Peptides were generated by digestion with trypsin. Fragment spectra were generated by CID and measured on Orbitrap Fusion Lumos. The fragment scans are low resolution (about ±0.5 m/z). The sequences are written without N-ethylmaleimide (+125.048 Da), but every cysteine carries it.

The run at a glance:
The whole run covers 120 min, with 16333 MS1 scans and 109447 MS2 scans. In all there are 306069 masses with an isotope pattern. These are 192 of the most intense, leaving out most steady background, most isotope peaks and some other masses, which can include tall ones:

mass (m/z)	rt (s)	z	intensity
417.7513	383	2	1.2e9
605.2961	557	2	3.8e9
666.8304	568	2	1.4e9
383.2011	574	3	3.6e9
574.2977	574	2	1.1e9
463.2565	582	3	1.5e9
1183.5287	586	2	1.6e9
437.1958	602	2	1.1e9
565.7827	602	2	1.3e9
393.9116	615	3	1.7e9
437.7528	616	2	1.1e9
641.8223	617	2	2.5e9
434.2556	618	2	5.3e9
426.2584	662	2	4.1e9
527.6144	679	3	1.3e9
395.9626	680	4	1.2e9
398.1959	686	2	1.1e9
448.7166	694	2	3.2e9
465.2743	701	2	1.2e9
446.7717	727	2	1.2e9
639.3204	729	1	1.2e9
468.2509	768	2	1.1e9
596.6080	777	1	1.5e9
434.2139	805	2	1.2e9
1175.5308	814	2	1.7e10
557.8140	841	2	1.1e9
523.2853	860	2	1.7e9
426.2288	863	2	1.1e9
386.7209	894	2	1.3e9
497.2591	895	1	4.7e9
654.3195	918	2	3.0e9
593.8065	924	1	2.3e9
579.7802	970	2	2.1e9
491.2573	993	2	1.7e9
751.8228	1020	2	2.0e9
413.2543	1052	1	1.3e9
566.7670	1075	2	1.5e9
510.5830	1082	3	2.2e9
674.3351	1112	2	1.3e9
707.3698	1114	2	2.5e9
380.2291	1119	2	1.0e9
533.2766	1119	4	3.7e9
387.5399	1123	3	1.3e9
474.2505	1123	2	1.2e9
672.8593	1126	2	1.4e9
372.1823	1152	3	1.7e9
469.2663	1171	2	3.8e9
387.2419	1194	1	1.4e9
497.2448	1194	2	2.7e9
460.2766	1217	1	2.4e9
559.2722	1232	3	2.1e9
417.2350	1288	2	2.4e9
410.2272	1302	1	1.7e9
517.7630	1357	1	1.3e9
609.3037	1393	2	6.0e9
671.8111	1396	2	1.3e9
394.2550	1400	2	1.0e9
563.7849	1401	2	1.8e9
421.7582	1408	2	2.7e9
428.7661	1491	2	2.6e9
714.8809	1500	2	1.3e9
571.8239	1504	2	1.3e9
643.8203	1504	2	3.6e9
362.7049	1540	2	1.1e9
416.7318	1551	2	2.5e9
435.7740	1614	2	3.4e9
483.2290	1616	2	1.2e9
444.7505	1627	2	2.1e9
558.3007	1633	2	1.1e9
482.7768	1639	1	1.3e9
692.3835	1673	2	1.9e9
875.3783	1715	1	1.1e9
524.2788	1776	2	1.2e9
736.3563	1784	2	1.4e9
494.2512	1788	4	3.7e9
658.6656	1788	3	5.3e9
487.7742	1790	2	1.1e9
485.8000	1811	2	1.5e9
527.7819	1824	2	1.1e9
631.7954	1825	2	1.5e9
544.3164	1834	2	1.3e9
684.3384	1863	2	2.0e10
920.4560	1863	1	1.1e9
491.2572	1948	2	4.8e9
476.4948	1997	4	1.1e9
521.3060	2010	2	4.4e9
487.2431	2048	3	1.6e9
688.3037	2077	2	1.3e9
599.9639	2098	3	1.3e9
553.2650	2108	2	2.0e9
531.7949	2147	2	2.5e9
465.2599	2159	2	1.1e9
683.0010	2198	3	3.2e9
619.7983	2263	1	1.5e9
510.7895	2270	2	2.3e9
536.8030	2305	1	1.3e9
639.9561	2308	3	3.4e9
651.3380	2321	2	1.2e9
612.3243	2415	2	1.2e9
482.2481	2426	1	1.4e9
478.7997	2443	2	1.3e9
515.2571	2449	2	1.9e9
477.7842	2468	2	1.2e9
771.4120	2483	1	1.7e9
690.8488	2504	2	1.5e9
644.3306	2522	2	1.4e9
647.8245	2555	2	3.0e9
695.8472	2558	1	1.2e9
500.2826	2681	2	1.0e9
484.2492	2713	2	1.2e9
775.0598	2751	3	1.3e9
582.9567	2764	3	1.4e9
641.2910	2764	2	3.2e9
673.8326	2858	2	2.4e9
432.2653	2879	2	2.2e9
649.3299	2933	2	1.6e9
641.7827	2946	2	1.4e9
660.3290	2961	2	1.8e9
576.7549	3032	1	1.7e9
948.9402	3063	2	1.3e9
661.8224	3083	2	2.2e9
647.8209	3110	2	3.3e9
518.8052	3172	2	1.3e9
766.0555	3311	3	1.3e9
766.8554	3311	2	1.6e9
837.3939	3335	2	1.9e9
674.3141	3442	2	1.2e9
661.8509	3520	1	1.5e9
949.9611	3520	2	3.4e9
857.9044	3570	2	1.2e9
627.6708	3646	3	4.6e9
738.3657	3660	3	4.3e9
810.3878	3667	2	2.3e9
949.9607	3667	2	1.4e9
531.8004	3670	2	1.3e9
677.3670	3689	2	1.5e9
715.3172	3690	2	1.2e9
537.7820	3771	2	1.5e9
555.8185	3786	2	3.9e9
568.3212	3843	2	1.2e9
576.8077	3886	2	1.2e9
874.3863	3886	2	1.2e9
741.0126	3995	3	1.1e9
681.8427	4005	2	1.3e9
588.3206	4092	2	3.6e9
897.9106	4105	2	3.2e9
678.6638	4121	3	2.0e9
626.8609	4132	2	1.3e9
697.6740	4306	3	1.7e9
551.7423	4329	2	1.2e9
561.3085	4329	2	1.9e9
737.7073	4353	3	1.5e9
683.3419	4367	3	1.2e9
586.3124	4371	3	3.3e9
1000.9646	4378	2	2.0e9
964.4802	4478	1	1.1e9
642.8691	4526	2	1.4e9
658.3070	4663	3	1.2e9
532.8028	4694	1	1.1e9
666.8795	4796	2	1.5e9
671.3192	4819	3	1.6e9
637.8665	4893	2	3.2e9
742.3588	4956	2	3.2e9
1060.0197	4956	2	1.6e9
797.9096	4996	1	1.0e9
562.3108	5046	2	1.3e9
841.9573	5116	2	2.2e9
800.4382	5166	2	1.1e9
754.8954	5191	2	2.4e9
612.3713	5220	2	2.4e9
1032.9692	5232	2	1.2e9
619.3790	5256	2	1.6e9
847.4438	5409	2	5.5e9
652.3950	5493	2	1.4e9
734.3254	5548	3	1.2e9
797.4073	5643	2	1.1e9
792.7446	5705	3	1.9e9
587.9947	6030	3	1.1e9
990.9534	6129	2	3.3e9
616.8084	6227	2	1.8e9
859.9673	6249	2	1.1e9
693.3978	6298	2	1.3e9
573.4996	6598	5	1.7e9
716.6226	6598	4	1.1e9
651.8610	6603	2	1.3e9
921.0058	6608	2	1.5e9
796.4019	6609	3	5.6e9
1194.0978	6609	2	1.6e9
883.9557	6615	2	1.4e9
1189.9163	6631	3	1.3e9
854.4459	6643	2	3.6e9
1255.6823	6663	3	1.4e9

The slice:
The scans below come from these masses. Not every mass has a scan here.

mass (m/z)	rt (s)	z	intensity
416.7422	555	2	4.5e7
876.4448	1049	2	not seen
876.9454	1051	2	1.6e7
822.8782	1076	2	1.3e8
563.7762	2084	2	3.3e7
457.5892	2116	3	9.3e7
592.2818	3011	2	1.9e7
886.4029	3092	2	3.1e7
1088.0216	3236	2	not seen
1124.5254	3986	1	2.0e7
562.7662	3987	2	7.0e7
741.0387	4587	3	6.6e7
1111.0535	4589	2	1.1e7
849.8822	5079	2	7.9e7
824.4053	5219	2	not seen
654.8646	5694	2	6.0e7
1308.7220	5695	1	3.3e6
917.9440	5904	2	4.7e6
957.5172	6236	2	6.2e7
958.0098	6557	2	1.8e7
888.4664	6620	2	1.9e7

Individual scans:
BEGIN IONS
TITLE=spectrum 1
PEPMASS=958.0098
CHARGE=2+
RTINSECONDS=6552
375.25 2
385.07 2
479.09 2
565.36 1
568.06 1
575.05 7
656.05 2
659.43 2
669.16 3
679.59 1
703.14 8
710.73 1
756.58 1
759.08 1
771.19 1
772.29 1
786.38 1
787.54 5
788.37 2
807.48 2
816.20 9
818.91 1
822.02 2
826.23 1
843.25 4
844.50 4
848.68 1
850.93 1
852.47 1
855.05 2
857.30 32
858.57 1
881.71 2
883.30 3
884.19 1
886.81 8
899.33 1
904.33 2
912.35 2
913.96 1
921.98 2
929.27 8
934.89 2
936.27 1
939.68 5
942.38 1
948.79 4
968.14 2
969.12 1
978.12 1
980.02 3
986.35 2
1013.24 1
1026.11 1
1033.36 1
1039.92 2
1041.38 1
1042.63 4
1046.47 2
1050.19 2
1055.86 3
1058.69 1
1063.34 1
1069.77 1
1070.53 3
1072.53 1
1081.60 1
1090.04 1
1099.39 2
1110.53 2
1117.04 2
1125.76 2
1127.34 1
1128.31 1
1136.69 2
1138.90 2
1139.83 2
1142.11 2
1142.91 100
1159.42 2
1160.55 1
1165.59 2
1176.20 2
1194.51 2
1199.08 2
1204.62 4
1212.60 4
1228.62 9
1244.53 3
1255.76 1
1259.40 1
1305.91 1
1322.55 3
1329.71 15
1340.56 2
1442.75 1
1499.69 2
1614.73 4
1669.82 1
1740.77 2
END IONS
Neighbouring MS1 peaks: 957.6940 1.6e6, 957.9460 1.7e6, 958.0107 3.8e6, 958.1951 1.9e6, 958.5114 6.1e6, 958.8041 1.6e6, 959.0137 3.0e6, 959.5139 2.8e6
Putative peptide: AASAN[Deamidated]GITGEILLQSLEAR
ID confidence: probable, 90%
Could also be: none close
Labelled peaks:
375.25 y3
575.05 y5
669.16 b8-18
703.14 y6
816.20 y7
843.25 y16^2
886.81 y17^2
929.27 y8
948.79 p-18^2
1042.63 y9
1099.39 b12
1194.51 b13-18
1212.60 b13
1228.62 y11
1322.55 b14-18
1329.71 y12
1340.56 b14
1614.73 y15

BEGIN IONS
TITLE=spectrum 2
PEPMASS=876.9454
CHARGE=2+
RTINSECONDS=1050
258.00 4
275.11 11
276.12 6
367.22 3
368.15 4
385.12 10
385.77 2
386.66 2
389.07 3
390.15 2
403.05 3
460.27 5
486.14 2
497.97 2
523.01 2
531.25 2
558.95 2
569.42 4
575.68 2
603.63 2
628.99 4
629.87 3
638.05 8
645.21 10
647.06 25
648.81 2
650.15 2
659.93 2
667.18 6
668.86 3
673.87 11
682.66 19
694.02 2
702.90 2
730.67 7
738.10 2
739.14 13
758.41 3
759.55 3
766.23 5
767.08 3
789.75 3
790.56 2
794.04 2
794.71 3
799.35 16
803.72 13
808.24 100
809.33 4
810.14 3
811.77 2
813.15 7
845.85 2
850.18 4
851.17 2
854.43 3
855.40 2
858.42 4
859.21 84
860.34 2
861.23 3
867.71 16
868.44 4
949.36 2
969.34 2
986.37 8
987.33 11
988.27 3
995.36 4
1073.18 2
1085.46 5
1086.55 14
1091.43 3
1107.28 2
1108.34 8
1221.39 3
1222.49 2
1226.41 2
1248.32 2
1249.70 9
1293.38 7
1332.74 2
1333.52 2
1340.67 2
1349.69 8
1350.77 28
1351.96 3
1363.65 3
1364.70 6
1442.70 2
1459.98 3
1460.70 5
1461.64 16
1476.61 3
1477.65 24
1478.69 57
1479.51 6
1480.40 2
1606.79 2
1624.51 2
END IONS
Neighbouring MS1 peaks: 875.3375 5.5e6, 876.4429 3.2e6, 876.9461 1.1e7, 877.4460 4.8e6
Putative peptide: HHQTYVN[Deamidated]NLNAAIEK
ID confidence: favoured, 65%
Could also be: HHQTYVNN[Deamidated]LNAAIEK, outside chance, 20%
Labelled peaks for the leading candidate:
275.11 b2
385.12 b3-18
389.07 y3
403.05 b3
460.27 y4
531.25 y5
645.21 y6
650.15 b5-17
667.18 b5
673.87 b12-18^2
682.66 b12^2
758.41 y7
766.23 b6
799.35 y14-18^2
803.72 b14^2
808.24 y14^2
854.43 y8-18
867.71 p-18^2
987.33 y9
988.27 y9 M+1
995.36 b8
1086.55 y10
1091.43 b9-17
1108.34 b9
1249.70 y11
1293.38 b11
1332.74 y12-18
1350.77 y12
1351.96 y12 M+1
1364.70 b12
1461.64 y13-17
1477.65 b13
1478.69 y13
1479.51 y13 M+1

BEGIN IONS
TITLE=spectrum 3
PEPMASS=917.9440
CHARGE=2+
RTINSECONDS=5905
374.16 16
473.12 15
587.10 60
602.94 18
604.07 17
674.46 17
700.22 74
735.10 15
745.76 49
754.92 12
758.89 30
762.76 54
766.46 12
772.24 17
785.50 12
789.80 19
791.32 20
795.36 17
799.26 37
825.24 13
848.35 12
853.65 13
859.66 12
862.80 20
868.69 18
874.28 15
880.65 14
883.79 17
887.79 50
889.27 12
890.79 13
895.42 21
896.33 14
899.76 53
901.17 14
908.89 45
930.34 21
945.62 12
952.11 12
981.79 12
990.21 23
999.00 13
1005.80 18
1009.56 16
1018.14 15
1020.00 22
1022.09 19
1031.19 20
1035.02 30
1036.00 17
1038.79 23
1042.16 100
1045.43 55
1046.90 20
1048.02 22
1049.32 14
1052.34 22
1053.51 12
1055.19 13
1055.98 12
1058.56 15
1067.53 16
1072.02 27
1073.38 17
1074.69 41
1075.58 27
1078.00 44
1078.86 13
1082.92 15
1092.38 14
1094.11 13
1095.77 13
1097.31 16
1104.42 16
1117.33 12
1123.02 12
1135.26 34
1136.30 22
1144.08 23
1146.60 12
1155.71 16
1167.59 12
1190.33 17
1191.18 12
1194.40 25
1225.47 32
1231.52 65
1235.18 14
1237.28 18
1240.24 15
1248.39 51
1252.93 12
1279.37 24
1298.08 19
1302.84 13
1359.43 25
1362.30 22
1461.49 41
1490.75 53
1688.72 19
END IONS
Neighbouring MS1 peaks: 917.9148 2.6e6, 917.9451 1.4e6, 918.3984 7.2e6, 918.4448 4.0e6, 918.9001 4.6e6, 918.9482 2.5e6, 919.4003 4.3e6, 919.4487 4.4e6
Putative peptide: MSEQQWDMVINVNLK
ID confidence: secure, 99%
Could also be: none close
Labelled peaks:
374.16 y3
473.12 y4
587.10 y5
604.07 b5
700.22 y6
799.26 y7
908.89 p-18^2
930.34 y8
1018.14 b8-18
1045.43 y9
1117.33 b9-18
1135.26 b9
1136.30 b9 M+1
1231.52 y10
1248.39 b10
1359.43 y11
1461.49 b12
1688.72 b14

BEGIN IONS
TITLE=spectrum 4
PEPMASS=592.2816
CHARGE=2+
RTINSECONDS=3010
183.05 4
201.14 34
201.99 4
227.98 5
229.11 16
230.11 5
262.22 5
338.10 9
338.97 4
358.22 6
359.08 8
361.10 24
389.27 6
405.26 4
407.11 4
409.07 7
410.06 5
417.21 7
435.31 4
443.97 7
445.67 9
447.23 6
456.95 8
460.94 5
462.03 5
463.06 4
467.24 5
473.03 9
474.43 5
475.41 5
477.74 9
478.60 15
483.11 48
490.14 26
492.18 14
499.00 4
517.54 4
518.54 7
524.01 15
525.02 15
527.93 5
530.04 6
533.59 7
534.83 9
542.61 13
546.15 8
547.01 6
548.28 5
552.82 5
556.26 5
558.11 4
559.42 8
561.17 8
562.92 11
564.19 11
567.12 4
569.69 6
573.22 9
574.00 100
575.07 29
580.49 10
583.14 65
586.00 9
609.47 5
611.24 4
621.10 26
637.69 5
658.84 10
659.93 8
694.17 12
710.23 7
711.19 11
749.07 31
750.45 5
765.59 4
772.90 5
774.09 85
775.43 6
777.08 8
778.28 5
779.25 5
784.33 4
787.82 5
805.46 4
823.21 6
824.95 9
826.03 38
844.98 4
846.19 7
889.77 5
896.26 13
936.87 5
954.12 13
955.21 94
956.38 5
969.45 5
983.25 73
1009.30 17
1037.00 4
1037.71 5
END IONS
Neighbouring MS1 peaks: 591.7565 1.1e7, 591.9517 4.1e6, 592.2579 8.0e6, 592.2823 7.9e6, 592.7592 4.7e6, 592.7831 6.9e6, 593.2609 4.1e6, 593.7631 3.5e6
Putative peptide: VTSFQMEWR
ID confidence: secure, 99%
Could also be: none close
Labelled peaks:
183.05 b2-18
201.14 b2
361.10 y2
407.11 a4
473.03 y3-17
483.11 y7-18^2
490.14 y3
492.18 y7^2
542.61 y8^2
546.15 b5-17
583.14 p-18^2
621.10 y4
694.17 b6
749.07 y5
823.21 b7
896.26 y6
983.25 y7
1009.30 b8

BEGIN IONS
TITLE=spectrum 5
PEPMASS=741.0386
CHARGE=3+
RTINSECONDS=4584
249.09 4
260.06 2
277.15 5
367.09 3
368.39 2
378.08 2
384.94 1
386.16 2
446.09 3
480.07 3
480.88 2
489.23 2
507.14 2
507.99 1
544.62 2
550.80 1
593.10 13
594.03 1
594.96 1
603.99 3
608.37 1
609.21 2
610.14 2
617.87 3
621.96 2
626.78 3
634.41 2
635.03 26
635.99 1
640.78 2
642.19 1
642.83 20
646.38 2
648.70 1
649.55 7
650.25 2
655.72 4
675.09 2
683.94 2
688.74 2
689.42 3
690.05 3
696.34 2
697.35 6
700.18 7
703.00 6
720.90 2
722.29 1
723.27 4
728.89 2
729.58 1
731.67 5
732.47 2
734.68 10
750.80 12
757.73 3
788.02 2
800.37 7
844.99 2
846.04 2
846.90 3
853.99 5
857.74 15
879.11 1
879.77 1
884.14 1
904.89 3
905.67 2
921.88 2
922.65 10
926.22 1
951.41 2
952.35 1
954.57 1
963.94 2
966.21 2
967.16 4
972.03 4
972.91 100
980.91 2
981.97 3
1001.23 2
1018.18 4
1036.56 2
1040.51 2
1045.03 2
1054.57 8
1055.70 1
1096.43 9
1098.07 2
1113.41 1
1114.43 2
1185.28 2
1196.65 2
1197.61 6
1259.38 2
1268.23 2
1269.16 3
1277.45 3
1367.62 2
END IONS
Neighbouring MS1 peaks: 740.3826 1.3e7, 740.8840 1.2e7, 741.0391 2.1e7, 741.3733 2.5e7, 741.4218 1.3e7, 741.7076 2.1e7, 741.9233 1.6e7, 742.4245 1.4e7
Putative peptide: IYTEDVTTLPHYVGADADIK
ID confidence: secure, 99%
Could also be: none close
Labelled peaks:
249.09 a2
277.15 b2
378.08 b3
593.10 y11^2
689.42 y7
750.80 y14^2
800.37 y15^2
857.74 y16^2
922.65 y17^2
951.41 y9
952.35 y9 M+1
972.91 y18^2
1054.57 y19^2

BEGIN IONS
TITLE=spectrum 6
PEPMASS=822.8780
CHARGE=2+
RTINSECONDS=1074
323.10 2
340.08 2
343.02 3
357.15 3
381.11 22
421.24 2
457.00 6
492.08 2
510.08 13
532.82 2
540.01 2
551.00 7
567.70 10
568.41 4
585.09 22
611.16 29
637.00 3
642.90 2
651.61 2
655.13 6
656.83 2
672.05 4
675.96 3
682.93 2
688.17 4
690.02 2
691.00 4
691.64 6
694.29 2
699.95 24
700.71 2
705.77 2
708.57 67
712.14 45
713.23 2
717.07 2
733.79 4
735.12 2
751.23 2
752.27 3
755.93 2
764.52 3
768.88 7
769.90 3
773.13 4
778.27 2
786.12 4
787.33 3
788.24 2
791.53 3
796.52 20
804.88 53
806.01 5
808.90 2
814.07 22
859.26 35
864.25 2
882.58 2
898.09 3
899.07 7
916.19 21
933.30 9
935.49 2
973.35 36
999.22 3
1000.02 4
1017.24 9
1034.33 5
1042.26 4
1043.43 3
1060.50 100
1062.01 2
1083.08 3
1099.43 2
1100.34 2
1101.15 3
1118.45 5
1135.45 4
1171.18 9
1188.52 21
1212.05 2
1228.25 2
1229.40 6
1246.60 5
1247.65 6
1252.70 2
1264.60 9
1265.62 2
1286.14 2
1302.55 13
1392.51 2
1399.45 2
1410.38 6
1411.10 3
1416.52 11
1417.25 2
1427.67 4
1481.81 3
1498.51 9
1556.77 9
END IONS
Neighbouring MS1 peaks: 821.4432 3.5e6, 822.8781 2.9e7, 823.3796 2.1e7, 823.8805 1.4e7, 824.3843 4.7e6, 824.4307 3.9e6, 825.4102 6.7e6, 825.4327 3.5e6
Putative peptide: VENNQSNFTTEYAK
ID confidence: secure, 99%
Could also be: none close
Labelled peaks:
343.02 b3
381.11 y3
457.00 b4
492.08 y4-18
510.08 y4
585.09 b5
611.16 y5
655.13 b6-17
672.05 b6
694.29 y6-18
699.95 y12-18^2
708.57 y12^2
712.14 y6
713.23 y6 M+1
786.12 b7
814.07 p-18^2
859.26 y7
916.19 b8-17
933.30 b8
973.35 y8
1017.24 b9-17
1034.33 b9
1060.50 y9
1118.45 b10-17
1135.45 b10
1188.52 y10
1264.60 b11
1265.62 b11 M+1
1302.55 y11
1410.38 b12-17
1416.52 y12
1427.67 b12
1498.51 b13

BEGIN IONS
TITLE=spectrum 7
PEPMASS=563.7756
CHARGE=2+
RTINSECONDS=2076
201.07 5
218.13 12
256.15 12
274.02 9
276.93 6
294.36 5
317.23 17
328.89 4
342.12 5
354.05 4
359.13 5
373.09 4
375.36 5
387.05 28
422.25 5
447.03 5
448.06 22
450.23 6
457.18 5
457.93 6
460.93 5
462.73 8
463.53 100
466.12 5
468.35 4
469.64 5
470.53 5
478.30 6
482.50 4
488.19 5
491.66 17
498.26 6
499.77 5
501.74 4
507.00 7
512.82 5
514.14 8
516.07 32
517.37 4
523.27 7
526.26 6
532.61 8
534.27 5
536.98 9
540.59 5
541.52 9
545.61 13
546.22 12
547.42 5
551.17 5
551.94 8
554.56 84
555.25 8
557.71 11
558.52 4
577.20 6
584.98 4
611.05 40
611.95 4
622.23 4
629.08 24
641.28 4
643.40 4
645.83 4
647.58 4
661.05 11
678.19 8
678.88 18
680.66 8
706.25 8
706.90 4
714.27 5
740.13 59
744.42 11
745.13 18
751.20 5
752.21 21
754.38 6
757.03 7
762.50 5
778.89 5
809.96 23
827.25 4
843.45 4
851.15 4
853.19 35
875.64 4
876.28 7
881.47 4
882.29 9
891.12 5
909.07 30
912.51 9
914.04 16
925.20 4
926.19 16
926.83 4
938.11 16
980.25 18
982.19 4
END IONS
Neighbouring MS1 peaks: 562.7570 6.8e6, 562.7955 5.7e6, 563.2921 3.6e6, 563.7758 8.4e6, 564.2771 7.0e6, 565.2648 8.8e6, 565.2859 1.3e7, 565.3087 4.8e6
Putative peptide: GSELEYMVAK
ID confidence: secure, 99%
Could also be: none close
Labelled peaks:
218.13 y2
274.02 b3
317.23 y3
387.05 b4
448.06 y4
491.66 y8^2
516.07 b5
554.56 p-18^2
611.05 y5
611.95 y5 M+1
661.05 b6-18
740.13 y6
809.96 b7
853.19 y7
891.12 b8-18
909.07 b8
980.25 b9

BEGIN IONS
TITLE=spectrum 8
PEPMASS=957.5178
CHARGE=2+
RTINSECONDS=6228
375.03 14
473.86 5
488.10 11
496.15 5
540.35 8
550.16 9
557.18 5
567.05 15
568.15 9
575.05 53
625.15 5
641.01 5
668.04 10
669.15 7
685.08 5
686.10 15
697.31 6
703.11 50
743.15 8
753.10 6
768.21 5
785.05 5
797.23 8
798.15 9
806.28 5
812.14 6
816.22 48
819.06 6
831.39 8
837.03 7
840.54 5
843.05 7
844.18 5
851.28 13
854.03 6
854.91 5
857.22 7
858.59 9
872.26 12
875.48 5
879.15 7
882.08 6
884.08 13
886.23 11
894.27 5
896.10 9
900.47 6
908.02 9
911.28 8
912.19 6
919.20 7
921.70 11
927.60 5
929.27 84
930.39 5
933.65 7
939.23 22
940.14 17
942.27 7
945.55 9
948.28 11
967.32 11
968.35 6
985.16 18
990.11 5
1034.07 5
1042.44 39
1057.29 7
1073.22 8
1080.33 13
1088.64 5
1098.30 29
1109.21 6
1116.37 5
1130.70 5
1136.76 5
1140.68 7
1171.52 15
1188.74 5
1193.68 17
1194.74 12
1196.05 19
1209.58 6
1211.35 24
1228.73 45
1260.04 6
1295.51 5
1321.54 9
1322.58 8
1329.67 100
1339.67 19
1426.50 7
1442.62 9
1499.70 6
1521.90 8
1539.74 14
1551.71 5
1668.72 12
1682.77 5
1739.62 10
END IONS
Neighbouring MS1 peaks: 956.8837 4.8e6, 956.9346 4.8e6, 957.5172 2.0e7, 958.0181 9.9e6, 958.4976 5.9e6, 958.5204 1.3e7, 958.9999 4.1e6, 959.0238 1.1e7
Compared with scan 1, the neutral mass is about 0.98 Da lighter. Shared peaks include scan 1's y3, y5, y6, y7, y8, y9, y11 and y12.
Putative peptide: AASANGITGEILLQSLEAR
ID confidence: secure, 99%
Could also be: none close
Labelled peaks:
375.03 y3
488.10 y4
567.05 b7-18
575.05 y5
668.04 b8-18
686.10 b8
703.11 y6
743.15 b9
816.22 y7
872.26 b10
886.23 y17^2
911.28 y8-18
912.19 y8-18 M+1
921.70 y18^2
929.27 y8
930.39 y8 M+1
948.28 p-18^2
967.32 b11-18
985.16 b11
1042.44 y9
1080.33 b12-18
1098.30 b12
1171.52 y10
1211.35 b13
1228.73 y11
1321.54 b14-18
1329.67 y12
1339.67 b14
1426.50 b15
1442.62 y13
1499.70 y14
1539.74 b16
1668.72 b17
1739.62 b18

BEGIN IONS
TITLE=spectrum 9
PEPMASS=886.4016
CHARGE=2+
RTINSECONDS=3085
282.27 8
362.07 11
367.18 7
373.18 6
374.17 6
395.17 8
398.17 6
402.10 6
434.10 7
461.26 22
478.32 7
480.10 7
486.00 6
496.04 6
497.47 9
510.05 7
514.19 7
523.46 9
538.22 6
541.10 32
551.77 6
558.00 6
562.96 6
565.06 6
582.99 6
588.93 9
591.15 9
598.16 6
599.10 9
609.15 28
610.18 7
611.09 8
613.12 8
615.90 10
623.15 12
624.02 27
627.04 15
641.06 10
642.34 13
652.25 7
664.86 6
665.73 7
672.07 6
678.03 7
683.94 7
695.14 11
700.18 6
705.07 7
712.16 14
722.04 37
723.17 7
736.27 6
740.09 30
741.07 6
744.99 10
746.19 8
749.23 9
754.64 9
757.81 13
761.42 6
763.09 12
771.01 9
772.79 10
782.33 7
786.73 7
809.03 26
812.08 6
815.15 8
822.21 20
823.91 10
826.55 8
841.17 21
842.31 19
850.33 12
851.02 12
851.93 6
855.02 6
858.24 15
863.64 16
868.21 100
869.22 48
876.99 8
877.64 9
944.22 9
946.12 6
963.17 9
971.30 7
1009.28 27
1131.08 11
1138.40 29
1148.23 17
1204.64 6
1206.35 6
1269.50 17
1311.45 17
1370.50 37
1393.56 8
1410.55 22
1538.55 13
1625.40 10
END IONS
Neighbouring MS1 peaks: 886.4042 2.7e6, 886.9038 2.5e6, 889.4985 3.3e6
Putative peptide: GMNVTMEEANAYVQSK
ID confidence: secure, 99%
Could also be: none close
Labelled peaks:
362.07 y3
374.17 a4
402.10 b4
461.26 y4
486.00 b5-17
624.02 y5
695.14 y6
744.99 b7-18
763.09 b7
946.12 b9-17
963.17 b9
1009.28 y9
1138.40 y10
1148.23 b11
1269.50 y11
1311.45 b12
1370.50 y12
1393.56 b13-17
1410.55 b13
1538.55 b14
1625.40 b15

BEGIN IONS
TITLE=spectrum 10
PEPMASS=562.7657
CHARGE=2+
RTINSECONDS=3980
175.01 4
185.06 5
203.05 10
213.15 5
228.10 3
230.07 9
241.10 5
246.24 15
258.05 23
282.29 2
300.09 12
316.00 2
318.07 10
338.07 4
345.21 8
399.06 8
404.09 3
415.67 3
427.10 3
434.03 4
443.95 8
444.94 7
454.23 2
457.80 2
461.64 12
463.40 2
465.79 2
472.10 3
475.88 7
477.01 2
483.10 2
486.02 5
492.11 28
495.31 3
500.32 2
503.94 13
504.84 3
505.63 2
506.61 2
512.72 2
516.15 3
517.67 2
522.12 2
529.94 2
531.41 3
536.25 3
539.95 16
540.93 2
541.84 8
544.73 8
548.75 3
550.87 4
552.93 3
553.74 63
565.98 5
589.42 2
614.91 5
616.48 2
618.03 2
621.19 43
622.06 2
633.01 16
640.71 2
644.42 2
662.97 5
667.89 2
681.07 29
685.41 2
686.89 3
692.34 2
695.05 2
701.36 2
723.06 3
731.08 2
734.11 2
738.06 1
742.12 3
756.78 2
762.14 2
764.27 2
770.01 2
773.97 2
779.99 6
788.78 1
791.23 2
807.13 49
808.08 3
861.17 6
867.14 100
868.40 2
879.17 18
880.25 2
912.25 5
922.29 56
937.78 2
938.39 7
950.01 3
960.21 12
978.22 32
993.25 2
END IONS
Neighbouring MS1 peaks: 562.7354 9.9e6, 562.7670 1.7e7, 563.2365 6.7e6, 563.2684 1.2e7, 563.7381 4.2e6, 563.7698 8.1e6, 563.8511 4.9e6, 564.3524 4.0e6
Putative peptide: DSDWEFVVK
ID confidence: secure, 99%
Could also be: none close
Labelled peaks:
175.01 a2
203.05 b2
228.10 y2-18
246.24 y2
300.09 b3-18
318.07 b3
345.21 y3
461.64 y7^2
486.02 b4-18
492.11 y4
503.94 b4
504.84 b4 M+1
553.74 p-18^2
621.19 y5
622.06 y5 M+1
633.01 b5
762.14 b6-18
779.99 b6
807.13 y6
808.08 y6 M+1
861.17 b7-18
879.17 b7
880.25 b7 M+1
922.29 y7
960.21 b8-18
978.22 b8

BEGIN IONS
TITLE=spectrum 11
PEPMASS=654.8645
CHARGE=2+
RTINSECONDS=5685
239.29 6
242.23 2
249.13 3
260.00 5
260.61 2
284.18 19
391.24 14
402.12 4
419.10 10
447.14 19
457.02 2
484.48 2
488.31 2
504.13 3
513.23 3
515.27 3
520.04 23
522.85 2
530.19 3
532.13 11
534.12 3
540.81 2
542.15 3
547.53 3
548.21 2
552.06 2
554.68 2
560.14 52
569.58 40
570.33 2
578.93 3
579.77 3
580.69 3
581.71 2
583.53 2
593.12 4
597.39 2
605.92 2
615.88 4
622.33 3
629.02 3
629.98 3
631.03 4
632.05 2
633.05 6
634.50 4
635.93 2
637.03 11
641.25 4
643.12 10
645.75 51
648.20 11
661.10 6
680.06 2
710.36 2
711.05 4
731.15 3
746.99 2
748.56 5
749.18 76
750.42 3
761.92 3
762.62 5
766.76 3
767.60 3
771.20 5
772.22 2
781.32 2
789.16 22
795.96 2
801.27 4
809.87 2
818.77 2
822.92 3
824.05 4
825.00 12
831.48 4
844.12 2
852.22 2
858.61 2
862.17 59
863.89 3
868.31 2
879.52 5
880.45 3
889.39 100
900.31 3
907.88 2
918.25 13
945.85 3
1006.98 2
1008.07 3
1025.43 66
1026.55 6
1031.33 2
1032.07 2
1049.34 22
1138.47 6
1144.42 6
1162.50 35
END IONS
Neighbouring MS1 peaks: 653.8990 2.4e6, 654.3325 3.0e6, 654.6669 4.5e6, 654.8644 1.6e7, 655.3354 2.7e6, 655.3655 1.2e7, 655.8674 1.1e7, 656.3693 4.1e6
Putative peptide: GLLYLTQEMLK
ID confidence: secure, 99%
Could also be: none close
Labelled peaks:
260.00 y2
284.18 b3
391.24 y3
419.10 a4
447.14 b4
520.04 y4
532.13 a5
542.15 b5-18
560.14 b5
569.58 y9^2
643.12 b6-18
645.75 p-18^2
648.20 y5
661.10 b6
731.15 y6-18
749.18 y6
771.20 b7-18
789.16 b7
862.17 y7
900.31 b8-18
918.25 b8
1025.43 y8
1026.55 y8 M+1
1031.33 b9-18
1049.34 b9
1138.47 y9
1144.42 b10-18
1162.50 b10

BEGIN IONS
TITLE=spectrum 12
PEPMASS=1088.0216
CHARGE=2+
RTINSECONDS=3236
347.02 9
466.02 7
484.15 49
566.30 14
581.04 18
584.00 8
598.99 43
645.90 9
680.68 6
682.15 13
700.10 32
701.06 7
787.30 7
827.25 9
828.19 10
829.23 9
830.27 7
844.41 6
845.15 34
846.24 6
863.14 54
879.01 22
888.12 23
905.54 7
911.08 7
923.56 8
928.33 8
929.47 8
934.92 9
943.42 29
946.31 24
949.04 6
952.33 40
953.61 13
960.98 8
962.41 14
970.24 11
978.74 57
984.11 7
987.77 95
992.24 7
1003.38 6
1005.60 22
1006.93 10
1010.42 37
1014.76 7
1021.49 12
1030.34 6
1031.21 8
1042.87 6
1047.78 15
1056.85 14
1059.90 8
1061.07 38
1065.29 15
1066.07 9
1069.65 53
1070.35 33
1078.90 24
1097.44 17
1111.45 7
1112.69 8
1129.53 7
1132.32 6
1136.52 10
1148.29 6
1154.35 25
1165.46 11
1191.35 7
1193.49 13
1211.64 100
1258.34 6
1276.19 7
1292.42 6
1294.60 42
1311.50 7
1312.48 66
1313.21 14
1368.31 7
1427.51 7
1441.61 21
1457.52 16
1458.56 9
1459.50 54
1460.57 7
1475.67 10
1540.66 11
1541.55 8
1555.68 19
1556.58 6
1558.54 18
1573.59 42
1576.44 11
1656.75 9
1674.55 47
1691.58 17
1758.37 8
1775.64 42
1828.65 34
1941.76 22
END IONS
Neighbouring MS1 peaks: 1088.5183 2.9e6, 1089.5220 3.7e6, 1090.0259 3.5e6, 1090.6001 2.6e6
Putative peptide: TVAGATTNFTGGSFYTN[Deamidated]HLSK
ID confidence: secure, 98%
Could also be: none close
Labelled peaks:
347.02 y3
466.02 y4-18
484.15 y4
584.00 b7-18
598.99 y5
682.15 y6-18
700.10 y6
701.06 y6 M+1
787.30 y14^2
863.14 y7 or b9
888.12 y16^2
943.42 y18-18^2
946.31 b10-18
952.33 y18^2
987.77 y19^2
992.24 y8-18
1003.38 b11-18
1010.42 y8
1014.76 b20^2
1021.49 b11
1078.90 p-18^2
1097.44 y9
1148.29 b13-17
1154.35 y10
1165.46 b13
1193.49 y11-18
1211.64 y11
1312.48 y12
1441.61 y13-18
1457.52 b15-18
1459.50 y13
1460.57 y13 M+1
1475.67 b15
1558.54 b16-18
1573.59 y14
1576.44 b16
1674.55 y15
1691.58 b17
1775.64 y16
1828.65 b18
1941.76 b19

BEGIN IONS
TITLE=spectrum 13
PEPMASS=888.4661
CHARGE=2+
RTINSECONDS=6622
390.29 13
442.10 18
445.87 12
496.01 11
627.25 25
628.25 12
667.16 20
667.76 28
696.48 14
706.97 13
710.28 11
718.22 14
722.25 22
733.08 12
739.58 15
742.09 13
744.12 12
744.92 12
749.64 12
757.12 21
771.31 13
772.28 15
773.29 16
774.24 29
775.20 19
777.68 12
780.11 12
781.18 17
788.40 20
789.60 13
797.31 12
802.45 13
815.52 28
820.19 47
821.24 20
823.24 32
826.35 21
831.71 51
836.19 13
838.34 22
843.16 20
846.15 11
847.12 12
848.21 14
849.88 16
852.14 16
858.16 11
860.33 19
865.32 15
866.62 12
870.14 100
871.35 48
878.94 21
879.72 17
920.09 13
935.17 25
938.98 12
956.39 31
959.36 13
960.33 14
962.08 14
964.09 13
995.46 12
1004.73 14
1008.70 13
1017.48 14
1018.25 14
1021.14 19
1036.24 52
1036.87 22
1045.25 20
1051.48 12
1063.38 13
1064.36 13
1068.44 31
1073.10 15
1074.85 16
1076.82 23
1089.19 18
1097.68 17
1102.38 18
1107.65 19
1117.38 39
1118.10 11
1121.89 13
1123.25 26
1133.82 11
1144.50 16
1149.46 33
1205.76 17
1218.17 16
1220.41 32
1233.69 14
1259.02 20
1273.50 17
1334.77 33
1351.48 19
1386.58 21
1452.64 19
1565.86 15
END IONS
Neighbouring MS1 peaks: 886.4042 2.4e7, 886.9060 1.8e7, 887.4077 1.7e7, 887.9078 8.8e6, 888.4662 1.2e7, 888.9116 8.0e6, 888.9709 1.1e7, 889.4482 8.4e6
Putative peptide: IPLTMAITDGMEISVGK
ID confidence: secure, 99%
Could also be: none close
Labelled peaks:
390.29 y4
627.25 b6
628.25 b6 M+1
722.25 b7-18
820.19 y8
821.24 y8 M+1
831.71 y16^2
935.17 y9
956.39 b9
995.46 b10-18
1036.24 y10
1144.50 b11
1149.46 y11
1220.41 y12
1273.50 b12
1351.48 y13
1386.58 b13
1452.64 y14
1565.86 y15

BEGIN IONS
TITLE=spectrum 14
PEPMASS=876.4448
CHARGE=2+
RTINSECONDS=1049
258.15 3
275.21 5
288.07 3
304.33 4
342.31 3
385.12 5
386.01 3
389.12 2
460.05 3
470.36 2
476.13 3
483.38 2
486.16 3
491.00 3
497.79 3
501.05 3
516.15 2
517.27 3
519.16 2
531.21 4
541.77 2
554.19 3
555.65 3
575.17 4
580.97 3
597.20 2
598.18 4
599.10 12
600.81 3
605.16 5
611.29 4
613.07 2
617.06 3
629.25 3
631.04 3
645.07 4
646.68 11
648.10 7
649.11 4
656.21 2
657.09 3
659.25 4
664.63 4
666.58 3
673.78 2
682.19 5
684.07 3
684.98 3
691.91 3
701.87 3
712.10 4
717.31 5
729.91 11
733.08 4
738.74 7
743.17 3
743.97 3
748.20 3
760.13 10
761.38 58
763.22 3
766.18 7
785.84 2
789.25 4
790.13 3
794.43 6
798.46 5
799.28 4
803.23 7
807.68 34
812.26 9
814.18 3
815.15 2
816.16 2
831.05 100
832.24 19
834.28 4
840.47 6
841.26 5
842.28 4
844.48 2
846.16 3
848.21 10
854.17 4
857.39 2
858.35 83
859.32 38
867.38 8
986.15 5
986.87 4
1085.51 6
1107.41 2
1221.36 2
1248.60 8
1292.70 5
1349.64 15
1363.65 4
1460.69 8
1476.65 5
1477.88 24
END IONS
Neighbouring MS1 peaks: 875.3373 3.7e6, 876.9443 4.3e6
Putative peptide: HHQTYVNNLNAAIEK
ID confidence: secure, 99%
Could also be: none close
Labelled peaks:
275.21 b2
385.12 b3-18
389.12 y3
476.13 a4
486.16 b4-18
531.21 y5
646.68 b11^2
729.91 b13-18^2
748.20 b6-18
807.68 y14^2
1085.51 y10
1107.41 b9
1248.60 y11
1292.70 b11
1349.64 y12
1363.65 b12
1460.69 y13-17
1476.65 b13
1477.88 y13

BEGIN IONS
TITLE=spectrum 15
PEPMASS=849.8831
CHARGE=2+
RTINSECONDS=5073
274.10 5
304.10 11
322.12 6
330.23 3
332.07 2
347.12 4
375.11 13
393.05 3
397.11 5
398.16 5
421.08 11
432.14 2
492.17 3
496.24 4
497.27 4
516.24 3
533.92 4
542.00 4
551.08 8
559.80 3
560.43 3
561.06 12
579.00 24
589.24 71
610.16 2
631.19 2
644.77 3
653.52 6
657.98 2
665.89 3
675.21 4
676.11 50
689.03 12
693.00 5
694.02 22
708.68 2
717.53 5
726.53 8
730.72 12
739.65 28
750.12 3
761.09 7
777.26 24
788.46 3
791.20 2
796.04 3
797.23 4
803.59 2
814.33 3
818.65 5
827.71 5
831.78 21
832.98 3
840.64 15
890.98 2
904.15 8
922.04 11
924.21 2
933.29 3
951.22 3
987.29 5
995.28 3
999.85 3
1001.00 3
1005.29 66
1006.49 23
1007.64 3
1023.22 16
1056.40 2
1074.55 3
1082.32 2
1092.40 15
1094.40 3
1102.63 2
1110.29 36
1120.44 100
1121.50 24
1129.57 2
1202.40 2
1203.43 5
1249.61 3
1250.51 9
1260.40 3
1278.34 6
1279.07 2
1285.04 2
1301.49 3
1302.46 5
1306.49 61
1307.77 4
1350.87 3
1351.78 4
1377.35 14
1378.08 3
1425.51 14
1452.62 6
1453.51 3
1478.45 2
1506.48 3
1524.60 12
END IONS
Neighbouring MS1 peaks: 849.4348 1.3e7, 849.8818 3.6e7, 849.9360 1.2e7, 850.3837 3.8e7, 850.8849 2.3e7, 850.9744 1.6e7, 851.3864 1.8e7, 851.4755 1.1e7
Putative peptide: GYTAWDCTSPAFVR
ID confidence: secure, 99%
Could also be: none close
Labelled peaks:
274.10 y2
304.10 b3-18
322.12 b3
375.11 b4-18
393.05 b4
421.08 y3
492.17 y4
551.08 a5
561.06 b5-18
579.00 b5
589.24 y5
676.11 y6 or b6-18
689.03 y11^2
694.02 b6
730.72 y12-18^2
739.65 y12^2
777.26 y7
840.64 p-18^2
904.15 b7-18
922.04 b7
987.29 y8-18
1005.29 y8
1023.22 b8
1092.40 b9-18
1110.29 b9
1120.44 y9
1121.50 y9 M+1
1260.40 b11-18
1278.34 b11
1306.49 y10
1377.35 y11
1425.51 b12
1478.45 y12
1506.48 b13-18
1524.60 b13

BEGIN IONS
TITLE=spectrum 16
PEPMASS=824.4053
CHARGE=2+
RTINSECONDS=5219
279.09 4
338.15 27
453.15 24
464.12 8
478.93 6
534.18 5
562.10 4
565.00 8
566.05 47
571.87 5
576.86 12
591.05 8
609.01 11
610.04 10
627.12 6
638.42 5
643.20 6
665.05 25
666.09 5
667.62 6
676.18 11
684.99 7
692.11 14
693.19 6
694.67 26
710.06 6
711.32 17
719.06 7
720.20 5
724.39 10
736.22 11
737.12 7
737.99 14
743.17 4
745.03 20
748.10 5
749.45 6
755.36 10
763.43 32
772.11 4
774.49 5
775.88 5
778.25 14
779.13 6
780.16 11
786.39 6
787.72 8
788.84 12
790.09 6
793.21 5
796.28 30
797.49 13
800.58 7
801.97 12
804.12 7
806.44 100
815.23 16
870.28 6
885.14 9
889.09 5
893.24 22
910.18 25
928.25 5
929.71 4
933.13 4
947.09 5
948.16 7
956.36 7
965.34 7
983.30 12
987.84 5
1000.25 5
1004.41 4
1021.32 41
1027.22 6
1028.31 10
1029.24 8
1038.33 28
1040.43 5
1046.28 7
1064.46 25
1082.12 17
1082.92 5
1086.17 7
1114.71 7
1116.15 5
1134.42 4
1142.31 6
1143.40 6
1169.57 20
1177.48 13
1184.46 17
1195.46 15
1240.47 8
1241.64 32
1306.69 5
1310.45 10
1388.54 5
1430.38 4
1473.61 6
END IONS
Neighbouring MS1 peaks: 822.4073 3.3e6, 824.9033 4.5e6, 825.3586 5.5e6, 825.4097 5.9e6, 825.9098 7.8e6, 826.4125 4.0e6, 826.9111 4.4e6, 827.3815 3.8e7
Putative peptide: GTTFGYQDLIVDYR
ID confidence: secure, 98%
Could also be: none close
Labelled peaks:
338.15 y2
453.15 y3
464.12 b5
534.18 y4-18
609.01 b6-18
627.12 b6
665.05 y5
666.09 y5 M+1
694.67 y11^2
755.36 b7
778.25 y6
779.13 y6 M+1
796.28 y13^2
815.23 p-18^2
870.28 b8
893.24 y7
965.34 b9-18
983.30 b9
1004.41 y8-17
1021.32 y8
1177.48 b11-18
1184.46 y9
1195.46 b11
1241.64 y10
1310.45 b12
1388.54 y11
1473.61 b13

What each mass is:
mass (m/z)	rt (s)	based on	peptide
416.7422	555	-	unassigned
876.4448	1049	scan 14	HHQTYVNNLNAAIEK
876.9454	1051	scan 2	HHQTYVN[Deamidated]NLNAAIEK (uncertain)
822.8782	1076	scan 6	VENNQSNFTTEYAK
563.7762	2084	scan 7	GSELEYMVAK
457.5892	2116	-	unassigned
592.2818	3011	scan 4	VTSFQMEWR
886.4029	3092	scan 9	GMNVTMEEANAYVQSK
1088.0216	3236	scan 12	TVAGATTNFTGGSFYTN[Deamidated]HLSK
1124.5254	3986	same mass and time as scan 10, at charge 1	DSDWEFVVK
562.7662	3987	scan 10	DSDWEFVVK
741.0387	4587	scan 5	IYTEDVTTLPHYVGADADIK
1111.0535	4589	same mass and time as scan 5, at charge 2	IYTEDVTTLPHYVGADADIK
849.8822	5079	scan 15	GYTAWDCTSPAFVR
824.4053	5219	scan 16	GTTFGYQDLIVDYR
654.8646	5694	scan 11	GLLYLTQEMLK
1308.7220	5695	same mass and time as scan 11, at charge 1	GLLYLTQEMLK
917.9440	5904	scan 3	MSEQQWDMVINVNLK
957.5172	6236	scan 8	AASANGITGEILLQSLEAR
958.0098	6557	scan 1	AASAN[Deamidated]GITGEILLQSLEAR
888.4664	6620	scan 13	IPLTMAITDGMEISVGK